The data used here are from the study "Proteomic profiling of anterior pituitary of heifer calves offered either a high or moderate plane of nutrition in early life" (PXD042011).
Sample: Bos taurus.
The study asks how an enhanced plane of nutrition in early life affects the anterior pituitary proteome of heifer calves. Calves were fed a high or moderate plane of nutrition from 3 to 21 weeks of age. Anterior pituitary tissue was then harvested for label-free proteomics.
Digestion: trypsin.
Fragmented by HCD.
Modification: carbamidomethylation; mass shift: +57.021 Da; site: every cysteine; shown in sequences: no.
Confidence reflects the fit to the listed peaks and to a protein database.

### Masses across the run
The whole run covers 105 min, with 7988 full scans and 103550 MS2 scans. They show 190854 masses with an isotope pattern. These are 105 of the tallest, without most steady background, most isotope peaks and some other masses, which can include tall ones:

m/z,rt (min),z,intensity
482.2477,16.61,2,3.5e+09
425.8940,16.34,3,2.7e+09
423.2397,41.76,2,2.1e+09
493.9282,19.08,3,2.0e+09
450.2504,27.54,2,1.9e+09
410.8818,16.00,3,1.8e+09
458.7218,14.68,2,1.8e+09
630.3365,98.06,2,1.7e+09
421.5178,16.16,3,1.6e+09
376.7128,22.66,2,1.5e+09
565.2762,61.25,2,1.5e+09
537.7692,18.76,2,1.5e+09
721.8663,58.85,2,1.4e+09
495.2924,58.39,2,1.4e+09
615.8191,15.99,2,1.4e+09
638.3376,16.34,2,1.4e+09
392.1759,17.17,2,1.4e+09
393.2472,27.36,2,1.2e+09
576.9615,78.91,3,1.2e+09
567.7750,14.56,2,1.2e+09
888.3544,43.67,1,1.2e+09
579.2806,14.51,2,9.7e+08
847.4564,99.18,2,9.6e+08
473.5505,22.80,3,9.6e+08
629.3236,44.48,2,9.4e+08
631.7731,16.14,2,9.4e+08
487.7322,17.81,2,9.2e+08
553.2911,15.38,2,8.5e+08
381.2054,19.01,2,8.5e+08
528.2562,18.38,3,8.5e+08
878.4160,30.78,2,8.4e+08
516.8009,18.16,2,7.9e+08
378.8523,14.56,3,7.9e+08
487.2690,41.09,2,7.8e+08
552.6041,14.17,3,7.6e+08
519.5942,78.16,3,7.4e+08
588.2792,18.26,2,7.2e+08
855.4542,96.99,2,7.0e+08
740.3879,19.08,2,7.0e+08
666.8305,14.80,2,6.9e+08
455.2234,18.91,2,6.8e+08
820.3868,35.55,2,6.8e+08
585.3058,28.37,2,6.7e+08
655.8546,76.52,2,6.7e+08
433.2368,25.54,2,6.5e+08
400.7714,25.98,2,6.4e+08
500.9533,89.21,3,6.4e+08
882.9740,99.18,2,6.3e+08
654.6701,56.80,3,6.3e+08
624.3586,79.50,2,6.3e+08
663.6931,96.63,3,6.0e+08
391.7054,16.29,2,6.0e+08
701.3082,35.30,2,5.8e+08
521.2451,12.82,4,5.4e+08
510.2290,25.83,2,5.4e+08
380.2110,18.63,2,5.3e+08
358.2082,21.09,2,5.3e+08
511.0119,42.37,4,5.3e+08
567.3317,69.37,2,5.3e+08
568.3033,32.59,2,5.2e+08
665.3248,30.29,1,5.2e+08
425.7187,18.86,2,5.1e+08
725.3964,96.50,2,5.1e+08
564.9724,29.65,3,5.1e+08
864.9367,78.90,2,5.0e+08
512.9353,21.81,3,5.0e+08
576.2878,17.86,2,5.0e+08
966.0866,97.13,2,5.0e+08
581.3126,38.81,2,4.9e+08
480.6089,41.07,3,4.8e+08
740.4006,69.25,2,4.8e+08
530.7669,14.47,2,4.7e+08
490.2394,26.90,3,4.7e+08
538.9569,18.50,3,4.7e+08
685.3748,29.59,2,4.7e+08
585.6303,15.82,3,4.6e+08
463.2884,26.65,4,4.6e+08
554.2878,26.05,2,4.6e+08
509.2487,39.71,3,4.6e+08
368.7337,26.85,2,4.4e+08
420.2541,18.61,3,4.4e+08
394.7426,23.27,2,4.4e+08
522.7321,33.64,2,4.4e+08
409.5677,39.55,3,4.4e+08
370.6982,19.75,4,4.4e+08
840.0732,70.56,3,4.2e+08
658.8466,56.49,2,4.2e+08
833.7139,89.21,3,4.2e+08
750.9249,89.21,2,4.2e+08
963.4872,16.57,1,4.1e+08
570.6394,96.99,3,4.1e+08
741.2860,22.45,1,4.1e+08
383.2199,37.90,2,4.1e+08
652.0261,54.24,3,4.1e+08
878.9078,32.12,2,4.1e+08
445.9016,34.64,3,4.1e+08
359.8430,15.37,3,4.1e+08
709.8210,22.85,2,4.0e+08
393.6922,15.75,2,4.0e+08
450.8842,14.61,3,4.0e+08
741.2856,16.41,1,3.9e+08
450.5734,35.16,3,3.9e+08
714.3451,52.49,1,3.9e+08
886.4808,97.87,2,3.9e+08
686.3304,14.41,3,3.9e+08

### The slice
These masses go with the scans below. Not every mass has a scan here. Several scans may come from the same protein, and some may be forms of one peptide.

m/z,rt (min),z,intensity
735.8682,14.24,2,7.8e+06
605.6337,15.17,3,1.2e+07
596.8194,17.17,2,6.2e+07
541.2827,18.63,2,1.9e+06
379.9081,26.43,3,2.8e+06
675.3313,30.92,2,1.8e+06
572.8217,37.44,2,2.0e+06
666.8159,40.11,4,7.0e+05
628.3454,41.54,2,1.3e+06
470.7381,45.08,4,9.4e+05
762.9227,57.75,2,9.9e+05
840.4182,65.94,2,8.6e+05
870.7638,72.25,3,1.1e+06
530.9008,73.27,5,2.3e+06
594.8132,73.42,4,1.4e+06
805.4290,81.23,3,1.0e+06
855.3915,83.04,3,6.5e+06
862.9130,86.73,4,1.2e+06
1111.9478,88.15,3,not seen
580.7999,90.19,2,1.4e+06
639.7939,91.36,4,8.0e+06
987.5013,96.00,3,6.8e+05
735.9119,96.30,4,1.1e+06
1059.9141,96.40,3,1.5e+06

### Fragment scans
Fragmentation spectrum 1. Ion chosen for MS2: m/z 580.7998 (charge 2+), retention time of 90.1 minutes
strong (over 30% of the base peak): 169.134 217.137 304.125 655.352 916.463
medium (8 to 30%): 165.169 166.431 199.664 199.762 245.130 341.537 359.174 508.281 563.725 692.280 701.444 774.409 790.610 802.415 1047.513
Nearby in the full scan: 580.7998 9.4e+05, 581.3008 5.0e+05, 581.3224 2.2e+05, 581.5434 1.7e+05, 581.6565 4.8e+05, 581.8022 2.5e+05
Fragment annotation: y(4) 508.281, y(5) 655.352, y(6) 802.415, y(7) 916.463, y(8) 1047.513, b(2) 245.130, b(3) 359.174, a(2) 217.137
Top hit: LMNFFVFSR (99%)

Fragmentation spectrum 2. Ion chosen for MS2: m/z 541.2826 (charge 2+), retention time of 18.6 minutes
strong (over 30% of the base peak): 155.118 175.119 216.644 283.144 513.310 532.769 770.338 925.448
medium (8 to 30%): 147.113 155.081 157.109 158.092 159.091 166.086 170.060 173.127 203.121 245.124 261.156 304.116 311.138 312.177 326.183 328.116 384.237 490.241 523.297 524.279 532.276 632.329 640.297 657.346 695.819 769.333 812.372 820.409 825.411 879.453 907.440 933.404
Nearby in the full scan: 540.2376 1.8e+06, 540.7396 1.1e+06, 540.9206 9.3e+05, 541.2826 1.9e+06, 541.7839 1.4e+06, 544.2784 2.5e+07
Fragment annotation: y(1) 175.119, y(6) 812.372, y(7) 925.448, b(3) 384.237, b(5) 657.346, b(6) 820.409, b(7) 907.440, y(1)-H2O 157.109, y(1)-NH3 158.092, y(2)-NH3 245.124, precursor-H2O++ 532.276, precursor-NH3++ 532.769
Top hit: RLNICYSR (99%)

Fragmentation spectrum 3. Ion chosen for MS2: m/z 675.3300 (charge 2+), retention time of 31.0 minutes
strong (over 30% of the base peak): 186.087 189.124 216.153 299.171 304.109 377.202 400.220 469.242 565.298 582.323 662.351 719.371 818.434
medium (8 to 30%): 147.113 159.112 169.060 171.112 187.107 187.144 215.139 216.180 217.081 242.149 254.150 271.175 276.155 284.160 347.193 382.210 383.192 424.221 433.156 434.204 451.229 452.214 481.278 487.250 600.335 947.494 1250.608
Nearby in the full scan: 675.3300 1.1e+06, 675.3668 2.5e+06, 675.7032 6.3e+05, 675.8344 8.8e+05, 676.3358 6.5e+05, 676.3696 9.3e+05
Fragment annotation: y(1) 147.113, y(2) 276.155, y(3) 347.193, y(5) 565.298, y(6) 662.351, y(7) 719.371, y(8) 818.434, y(9) 947.494, y(12) 1250.608, b(2) 187.107, a(2) 159.112, internal VGP 254.150, internal EVGP 383.192, internal SSEE 433.156
Top hit: VSSEEVGPAFAEK (99%)

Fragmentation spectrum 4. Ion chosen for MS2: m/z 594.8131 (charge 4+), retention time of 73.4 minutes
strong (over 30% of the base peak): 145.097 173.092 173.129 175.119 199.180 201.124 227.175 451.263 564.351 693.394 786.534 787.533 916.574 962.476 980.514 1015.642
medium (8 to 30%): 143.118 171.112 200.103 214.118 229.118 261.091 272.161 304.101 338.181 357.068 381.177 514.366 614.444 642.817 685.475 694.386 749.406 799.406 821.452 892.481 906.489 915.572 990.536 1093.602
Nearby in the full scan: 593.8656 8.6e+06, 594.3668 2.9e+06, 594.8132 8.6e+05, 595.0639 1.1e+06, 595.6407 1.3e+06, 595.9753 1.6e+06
Fragment annotation: y(1) 175.119, y(2) 338.181, y(3) 451.263, y(4) 564.351, y(5) 693.394, y(6) 821.452, y(7) 892.481, b(11)++ 642.817, internal TVA 272.161
Top hit: RINLLSHDYGDTVAQELLYR (90%)

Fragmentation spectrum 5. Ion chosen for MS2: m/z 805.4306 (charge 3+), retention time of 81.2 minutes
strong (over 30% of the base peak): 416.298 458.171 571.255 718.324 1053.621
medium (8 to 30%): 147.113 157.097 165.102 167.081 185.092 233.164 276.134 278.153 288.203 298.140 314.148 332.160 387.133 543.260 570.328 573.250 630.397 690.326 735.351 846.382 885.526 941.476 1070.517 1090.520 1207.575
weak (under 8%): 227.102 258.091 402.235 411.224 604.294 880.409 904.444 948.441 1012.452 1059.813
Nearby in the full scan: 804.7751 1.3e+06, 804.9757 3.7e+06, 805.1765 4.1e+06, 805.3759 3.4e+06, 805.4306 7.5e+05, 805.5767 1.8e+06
Fragment annotation: y(1) 147.113, y(8) 885.526, y(10) 1053.621, b(8) 904.444, b(10) 1090.520
Top hit: RLGFDVSEGEVTAPAPAACLILK (60%) or anything else (40%)

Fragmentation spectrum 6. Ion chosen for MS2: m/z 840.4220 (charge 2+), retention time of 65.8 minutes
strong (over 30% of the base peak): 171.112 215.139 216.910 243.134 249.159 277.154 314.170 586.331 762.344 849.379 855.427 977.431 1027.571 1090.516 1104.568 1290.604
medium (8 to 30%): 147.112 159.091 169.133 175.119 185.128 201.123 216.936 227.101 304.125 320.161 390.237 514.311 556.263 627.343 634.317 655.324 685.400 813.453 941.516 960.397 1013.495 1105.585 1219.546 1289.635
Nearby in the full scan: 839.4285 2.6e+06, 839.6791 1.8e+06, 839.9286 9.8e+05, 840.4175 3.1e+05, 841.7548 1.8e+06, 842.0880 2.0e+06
Fragment annotation: y(1) 175.119, y(6) 762.344, y(7) 849.379, y(8) 977.431, y(9) 1090.516, y(10) 1219.546, y(11) 1290.604, b(2) 277.154, b(3) 390.237, y(8)-NH3 960.397, b(6)-H2O 685.400, b(7)-H2O 813.453, a(2) 249.159, internal LA 185.128, internal EL-CO 215.139, internal PE 227.101, internal EL 243.134, internal LAE 314.170
Top hit: LYLAELQSPEEMTR (99%)

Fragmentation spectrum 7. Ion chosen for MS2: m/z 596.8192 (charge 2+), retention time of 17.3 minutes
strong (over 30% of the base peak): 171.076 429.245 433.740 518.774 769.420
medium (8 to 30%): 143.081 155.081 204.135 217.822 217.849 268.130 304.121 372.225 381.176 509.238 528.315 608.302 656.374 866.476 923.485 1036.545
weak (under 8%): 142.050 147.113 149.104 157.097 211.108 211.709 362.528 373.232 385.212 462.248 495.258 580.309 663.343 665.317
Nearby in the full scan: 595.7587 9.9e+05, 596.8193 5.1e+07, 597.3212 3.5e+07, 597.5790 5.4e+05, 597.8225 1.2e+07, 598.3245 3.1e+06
Fragment annotation: y(1) 147.113, y(2) 204.135, y(4) 372.225, y(11) 1036.545, y(11)++ 518.774, b(2) 157.097
Top hit: VGGLGPPQDPAGK (90%)

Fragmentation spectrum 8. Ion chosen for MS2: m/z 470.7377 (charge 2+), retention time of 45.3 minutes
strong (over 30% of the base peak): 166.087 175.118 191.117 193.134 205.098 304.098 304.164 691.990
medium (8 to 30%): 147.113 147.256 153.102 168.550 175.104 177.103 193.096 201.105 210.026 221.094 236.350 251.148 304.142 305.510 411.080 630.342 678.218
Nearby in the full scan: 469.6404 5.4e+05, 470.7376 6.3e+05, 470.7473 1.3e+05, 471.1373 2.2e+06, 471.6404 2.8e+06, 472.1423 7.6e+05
Fragment annotation: -
Top hit: unassigned

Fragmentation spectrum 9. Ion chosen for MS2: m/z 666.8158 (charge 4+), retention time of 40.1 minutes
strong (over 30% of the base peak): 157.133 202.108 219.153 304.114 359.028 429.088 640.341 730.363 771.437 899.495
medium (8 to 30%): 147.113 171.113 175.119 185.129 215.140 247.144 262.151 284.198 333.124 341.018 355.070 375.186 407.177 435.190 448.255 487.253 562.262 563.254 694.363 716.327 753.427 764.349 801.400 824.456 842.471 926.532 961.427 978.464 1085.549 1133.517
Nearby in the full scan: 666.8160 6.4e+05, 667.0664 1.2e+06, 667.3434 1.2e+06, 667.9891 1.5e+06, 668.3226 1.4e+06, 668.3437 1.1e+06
Fragment annotation: y(1) 175.119, y(6) 730.363, y(7) 801.400, y(8) 961.427, y(10) 1133.517, b(2) 185.129, a(2) 157.133, internal TAC 333.124
Top hit: ALGGDCGLRPFQSTATACAPASHYR (90%)
Likely interfering peptide: FVCTALPPEAAR, charge 2, m/z 666.34; its peaks: b(2) 247.144, b(3) 407.177, y(6) 640.341, y(7) 753.427, y(8) 824.456

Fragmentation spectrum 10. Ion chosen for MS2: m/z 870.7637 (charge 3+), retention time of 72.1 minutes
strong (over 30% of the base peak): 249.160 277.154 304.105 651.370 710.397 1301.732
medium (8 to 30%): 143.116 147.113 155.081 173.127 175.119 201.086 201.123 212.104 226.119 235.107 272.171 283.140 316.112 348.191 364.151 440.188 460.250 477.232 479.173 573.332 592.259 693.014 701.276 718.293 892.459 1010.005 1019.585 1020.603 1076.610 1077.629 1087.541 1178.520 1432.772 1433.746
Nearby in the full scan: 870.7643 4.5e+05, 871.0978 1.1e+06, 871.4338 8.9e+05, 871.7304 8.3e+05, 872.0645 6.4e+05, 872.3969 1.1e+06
Fragment annotation: y(1) 175.119, y(2) 272.171, y(4) 460.250, y(5) 573.332, y(6) 710.397, y(9) 1019.585, y(10) 1076.610, y(13) 1301.732, y(13)++ 651.370, y(14) 1432.772, y(19)++ 1010.005, b(2) 277.154, b(3) 348.191, b(4) 477.232, b(5) 592.259, b(10) 1178.520, a(2) 249.160, internal PG 155.081, internal LS-CO 173.127, internal AE 201.086, internal LS 201.123, internal PN 212.104, internal PGA 226.119, internal YA 235.107, internal PGAG 283.140, internal AED 316.112, internal YAE 364.151, internal PNNN 440.188, internal YAED 479.173, internal PNNNFM 718.293
Top hit: IYAEDPNNNFMPGAGPLVHLSTPR (99%)

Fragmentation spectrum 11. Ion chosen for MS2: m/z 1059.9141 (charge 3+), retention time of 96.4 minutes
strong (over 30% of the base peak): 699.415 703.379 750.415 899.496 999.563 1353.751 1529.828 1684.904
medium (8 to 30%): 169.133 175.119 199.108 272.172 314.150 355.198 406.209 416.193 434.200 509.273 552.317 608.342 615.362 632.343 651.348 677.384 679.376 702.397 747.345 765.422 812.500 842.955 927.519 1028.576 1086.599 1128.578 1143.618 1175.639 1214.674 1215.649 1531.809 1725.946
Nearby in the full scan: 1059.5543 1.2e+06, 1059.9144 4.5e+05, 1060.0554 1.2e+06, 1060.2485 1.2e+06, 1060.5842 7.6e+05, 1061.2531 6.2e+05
Fragment annotation: y(1) 175.119, y(6) 699.415, y(7) 812.500, y(8) 927.519, y(9) 1028.576, y(10) 1175.639, y(14) 1529.828, y(14)++ 765.422, y(16) 1725.946, y(24)++ 1214.674, b(6) 509.273, b(8) 651.348, b(9) 750.415, internal VPTG 355.198
Top hit: AAPTPAAAVPPPSPGVAPVPTGVFTDIPISNIR (90%)
Likely interfering peptide: TFGGAPSFPLGSPLSSPVFPR, charge 2, m/z 1059.56; its peaks: y(2) 272.172, y(5) 615.362, y(6) 702.397, y(9) 999.563, y(10) 1086.599, y(11) 1143.618, y(13) 1353.751, y(16) 1684.904

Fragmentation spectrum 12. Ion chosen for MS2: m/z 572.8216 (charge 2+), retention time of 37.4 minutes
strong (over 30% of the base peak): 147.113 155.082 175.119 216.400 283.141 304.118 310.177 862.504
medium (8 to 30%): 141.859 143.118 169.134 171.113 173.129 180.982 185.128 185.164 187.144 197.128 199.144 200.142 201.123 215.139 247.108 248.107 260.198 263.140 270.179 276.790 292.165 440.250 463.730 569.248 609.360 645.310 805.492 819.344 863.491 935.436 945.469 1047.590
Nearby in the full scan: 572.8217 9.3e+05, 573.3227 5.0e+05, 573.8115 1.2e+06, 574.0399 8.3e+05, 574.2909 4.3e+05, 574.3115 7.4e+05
Fragment annotation: y(1) 147.113, y(2) 310.177, y(5) 609.360, y(7) 805.492, y(8) 862.504, y(10) 1047.590, b(2) 155.082, b(3) 283.141, y(2)-H2O 292.165
Top hit: PGQGPVSVIYK (99%)

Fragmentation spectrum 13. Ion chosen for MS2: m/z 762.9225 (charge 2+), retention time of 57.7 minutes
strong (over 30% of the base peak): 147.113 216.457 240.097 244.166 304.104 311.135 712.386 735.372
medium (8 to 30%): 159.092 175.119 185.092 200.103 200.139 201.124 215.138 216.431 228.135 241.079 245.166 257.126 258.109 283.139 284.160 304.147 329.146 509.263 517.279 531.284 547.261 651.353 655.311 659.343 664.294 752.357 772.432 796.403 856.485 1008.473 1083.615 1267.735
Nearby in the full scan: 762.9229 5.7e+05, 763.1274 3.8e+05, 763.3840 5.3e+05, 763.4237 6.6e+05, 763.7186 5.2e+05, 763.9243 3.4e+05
Fragment annotation: y(1) 147.113, y(2) 244.166, y(8) 856.485, y(10) 1083.615, y(12) 1267.735, b(2) 258.109, b(3) 329.146, b(2)-H2O 240.097, b(2)-NH3 241.079, b(3)-H2O 311.135, b(6)-H2O 651.353
Top hit: EQALNLNSQLGIPK (90%)

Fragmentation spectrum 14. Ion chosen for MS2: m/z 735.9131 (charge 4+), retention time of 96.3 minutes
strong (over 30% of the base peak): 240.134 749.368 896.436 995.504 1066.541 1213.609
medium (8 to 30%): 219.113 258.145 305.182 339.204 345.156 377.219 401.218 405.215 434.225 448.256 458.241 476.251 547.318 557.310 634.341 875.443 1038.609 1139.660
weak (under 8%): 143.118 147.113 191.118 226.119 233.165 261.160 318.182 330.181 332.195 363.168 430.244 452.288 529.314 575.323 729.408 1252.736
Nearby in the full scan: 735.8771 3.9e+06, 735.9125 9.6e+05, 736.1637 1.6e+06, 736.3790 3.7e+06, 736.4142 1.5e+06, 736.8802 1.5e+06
Fragment annotation: y(1) 147.113, y(6) 729.408, y(9) 1038.609, y(10) 1139.660, y(11) 1252.736, b(8)-H2O 875.443
Top hit: QNHVVDISVAVSTPAGLITPIVFNAHIK (60%) or anything else (40%)
Likely interfering peptide: GSIFAVFDSIESAK, charge 2, m/z 735.88; its peaks: b(3) 258.145, y(3) 305.182, b(4) 405.215, y(4) 434.225, b(5) 476.251, y(6) 634.341, y(7) 749.368, y(8) 896.436, y(9) 995.504, y(10) 1066.541, y(11) 1213.609

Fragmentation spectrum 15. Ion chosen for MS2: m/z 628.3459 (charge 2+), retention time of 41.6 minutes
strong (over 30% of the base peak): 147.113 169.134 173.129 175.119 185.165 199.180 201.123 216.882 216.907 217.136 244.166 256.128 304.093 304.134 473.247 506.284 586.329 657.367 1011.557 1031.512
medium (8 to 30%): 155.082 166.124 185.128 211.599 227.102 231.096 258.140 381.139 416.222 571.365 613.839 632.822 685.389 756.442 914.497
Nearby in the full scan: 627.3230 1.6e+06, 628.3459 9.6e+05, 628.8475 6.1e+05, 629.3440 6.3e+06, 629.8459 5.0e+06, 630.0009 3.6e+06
Fragment annotation: y(1) 175.119, y(4) 416.222, y(5) 473.247, y(6) 586.329, y(7) 657.367, y(8) 756.442, y(10) 914.497, y(11) 1011.557, y(11)++ 506.284, a(2) 217.136, internal PGT 256.128
Top hit: IMPGTVALGPSGR (99%)

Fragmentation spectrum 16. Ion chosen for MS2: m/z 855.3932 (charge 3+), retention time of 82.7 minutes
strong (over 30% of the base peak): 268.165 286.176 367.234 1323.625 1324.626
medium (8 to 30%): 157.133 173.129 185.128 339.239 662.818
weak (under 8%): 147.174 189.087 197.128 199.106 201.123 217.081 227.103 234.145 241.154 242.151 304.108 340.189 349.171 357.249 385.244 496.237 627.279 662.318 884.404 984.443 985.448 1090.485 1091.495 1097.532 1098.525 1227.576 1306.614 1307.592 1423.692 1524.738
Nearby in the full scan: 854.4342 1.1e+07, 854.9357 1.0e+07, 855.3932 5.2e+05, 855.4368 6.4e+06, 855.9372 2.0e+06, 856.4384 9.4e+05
Fragment annotation: y(6)++ 349.171, y(22)++ 1090.485, b(3) 268.165, b(14) 1306.614
Top hit: LGPDETGDPRGGGPGASQSEGGDHRR as its M+2 isotope (25%) or KFMIQGGDFSNQNGTGGESIYGEK (15%) or anything else (60%)
The fragments do not clearly separate these candidates.

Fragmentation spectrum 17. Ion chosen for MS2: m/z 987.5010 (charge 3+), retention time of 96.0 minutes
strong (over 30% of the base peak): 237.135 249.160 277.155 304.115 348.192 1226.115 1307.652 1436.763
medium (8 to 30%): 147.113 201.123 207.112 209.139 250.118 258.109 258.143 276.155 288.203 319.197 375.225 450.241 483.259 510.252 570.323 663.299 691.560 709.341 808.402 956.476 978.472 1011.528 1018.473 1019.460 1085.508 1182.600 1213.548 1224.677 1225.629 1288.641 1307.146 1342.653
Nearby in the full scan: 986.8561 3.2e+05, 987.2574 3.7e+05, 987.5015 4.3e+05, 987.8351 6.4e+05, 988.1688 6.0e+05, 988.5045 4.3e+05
Fragment annotation: y(1) 147.113, y(2) 276.155, y(3) 375.225, y(18)++ 1011.528, y(22)++ 1225.629, y(23)++ 1307.146, b(2) 277.155, b(3) 348.192, y(2)-H2O 258.143, a(2) 249.160, internal LS 201.123, y(23)++ isotope 1307.652
Top hit: IYAYSNNITSETGFRPLSSLEELVEK (90%)

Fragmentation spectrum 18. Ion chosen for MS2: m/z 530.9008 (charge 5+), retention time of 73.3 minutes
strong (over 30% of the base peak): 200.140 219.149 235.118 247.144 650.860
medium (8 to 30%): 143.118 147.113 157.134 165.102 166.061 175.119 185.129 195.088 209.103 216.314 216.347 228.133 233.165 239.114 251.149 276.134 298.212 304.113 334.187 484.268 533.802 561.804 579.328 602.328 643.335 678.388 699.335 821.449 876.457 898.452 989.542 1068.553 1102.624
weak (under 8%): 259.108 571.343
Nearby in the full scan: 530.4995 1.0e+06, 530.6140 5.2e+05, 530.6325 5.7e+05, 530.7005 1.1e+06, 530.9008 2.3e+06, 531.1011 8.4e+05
Fragment annotation: y(1) 175.119, y(5) 643.335, y(8)++ 484.268, y(9)++ 533.802, y(10)++ 602.328, y(11)++ 650.860, b(2) 247.144, a(2) 219.149, internal LAL 298.212, internal PHV 334.187
Top hit: VFLALLHADSPAIPHVPARPELER as its M+2 isotope (90%)

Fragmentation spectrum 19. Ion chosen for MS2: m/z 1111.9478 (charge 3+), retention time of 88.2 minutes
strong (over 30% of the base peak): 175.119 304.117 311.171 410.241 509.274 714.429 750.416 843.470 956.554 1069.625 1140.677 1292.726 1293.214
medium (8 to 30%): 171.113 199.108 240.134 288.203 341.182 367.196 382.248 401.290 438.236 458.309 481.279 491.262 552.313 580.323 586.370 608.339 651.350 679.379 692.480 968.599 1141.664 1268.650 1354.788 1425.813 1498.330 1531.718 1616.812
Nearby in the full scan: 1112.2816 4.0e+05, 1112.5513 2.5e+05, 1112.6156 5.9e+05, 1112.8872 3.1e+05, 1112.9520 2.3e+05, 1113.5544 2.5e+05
Against scan 11, this peptide measures about 156.10 Da heavier. The peaks in common include that scan's b(6), b(8), b(9) and y(1). Moved by the same mass, divided by the ion's charge: scan 11's y(7) to 968.599 (y(8) here), y(14)++ to 843.470 (y(15)++ here), y(24)++ to 1292.726 (y(25)++ here).
Fragment annotation: y(1) 175.119, y(8) 968.599, y(15)++ 843.470, y(25)++ 1292.726, b(3) 240.134, b(4) 341.182, b(5) 438.236, b(6) 509.274, b(8) 651.350, b(9) 750.416, b(6)-H2O 491.262, a(5) 410.241, a(6) 481.279, internal PAAA 311.171, internal APTP 367.196
Top hit: AAPTPAAAVPPPSPGVAPVPTGVFTDIPISNIRR (90%)

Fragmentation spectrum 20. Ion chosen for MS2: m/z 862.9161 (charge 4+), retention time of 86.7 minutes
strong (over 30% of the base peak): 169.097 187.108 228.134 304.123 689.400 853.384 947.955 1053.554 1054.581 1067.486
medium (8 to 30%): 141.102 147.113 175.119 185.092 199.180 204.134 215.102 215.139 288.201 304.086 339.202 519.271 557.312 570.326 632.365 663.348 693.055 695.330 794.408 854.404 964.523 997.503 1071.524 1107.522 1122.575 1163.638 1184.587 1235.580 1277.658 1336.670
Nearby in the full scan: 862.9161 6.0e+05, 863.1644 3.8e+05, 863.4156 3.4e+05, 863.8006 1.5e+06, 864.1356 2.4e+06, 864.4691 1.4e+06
Fragment annotation: y(1) 147.113, y(2) 204.134, y(6) 689.400, y(12) 1336.670, y(18)++ 997.503, b(2) 215.102, b(6) 663.348, b(10) 1067.486, b(12) 1235.580, a(2) 187.108
Top hit: VDPTHLGMTDPASMVNAEIMSSTKEDPQFLGK as its M+2 isotope (90%)

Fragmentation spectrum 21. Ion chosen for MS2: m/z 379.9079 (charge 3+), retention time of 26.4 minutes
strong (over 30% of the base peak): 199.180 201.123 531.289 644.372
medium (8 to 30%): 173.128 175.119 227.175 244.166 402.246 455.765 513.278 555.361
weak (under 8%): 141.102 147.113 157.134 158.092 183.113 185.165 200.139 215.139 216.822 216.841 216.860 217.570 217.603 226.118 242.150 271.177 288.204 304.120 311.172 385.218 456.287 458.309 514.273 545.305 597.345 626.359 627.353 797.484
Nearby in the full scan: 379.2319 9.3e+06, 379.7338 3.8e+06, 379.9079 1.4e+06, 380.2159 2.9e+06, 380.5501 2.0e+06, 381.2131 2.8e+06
Fragment annotation: y(1) 175.119, y(2) 288.204, y(4) 458.309, y(5) 555.361, b(2) 242.150, y(1)-NH3 158.092, y(2)-NH3 271.177
Top hit: IQVNKPAVLR (90%)

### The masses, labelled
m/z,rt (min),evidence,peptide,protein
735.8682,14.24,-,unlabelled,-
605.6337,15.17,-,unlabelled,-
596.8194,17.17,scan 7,VGGLGPPQDPAGK,ICE1
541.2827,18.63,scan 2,RLNICYSR,MCCC1
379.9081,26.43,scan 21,IQVNKPAVLR,DERA
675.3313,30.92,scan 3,VSSEEVGPAFAEK,GPRIN1
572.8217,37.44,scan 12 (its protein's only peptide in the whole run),PGQGPVSVIYK,Ig-like domain-containing protein (A6QM09) (rests on one peptide)
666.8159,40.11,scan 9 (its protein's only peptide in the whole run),ALGGDCGLRPFQSTATACAPASHYR,PHAX (rests on one peptide)
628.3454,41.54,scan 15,IMPGTVALGPSGR,GPRIN1
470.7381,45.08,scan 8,unlabelled,-
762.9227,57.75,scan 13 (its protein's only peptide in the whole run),EQALNLNSQLGIPK,BBS9 (rests on one peptide)
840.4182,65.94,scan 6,LYLAELQSPEEMTR,TBCD
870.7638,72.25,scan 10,IYAEDPNNNFMPGAGPLVHLSTPR,MCCC1
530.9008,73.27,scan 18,VFLALLHADSPAIPHVPARPELER as its M+2 isotope,TBCD
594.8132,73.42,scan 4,RINLLSHDYGDTVAQELLYR,MEST
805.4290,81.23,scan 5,RLGFDVSEGEVTAPAPAACLILK (uncertain),"LHPP, if the peptide is right"
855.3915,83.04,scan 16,LGPDETGDPRGGGPGASQSEGGDHRR as its M+2 isotope (only a guess),"EVL, if the peptide is right"
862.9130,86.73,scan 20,VDPTHLGMTDPASMVNAEIMSSTKEDPQFLGK as its M+2 isotope,GPRIN1
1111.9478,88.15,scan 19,AAPTPAAAVPPPSPGVAPVPTGVFTDIPISNIRR,DLAT
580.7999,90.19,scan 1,LMNFFVFSR,MEST
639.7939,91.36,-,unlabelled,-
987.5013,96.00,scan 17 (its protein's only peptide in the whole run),IYAYSNNITSETGFRPLSSLEELVEK,TMEM192 (rests on one peptide)
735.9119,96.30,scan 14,QNHVVDISVAVSTPAGLITPIVFNAHIK (uncertain),"DLAT, if the peptide is right"
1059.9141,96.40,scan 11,AAPTPAAAVPPPSPGVAPVPTGVFTDIPISNIR,DLAT

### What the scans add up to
- Scans 1 and 4: 2 peptides of Mesoderm-specific transcript homolog protein (MEST, Q2HJM9). These scans cover residues 140-159 and 207-215 of its 335 residues.
- Scans 2 and 10: 2 peptides of Methylcrotonoyl-CoA carboxylase subunit alpha, mitochondrial (MCCC1, E1BGC1). These scans cover residues 410-433 and 568-575 of its 749 residues.
- Scans 3, 15 and 20: 3 peptides of G protein regulated inducer of neurite outgrowth 1 (GPRIN1, F1N748). These scans cover residues 260-272 and 305-349 of its 963 residues.
- Scans 6 and 18: 2 peptides of Tubulin-specific chaperone D (TBCD, Q28205). These scans cover residues 766-779 and 932-955 of its 1199 residues.
- Scans 11 and 19: 2 peptides of Dihydrolipoyllysine-residue acetyltransferase component of pyruvate dehydrogenase complex (DLAT, P11180). These scans cover residues 397-430 of its 647 residues. Scan 14 may belong here too.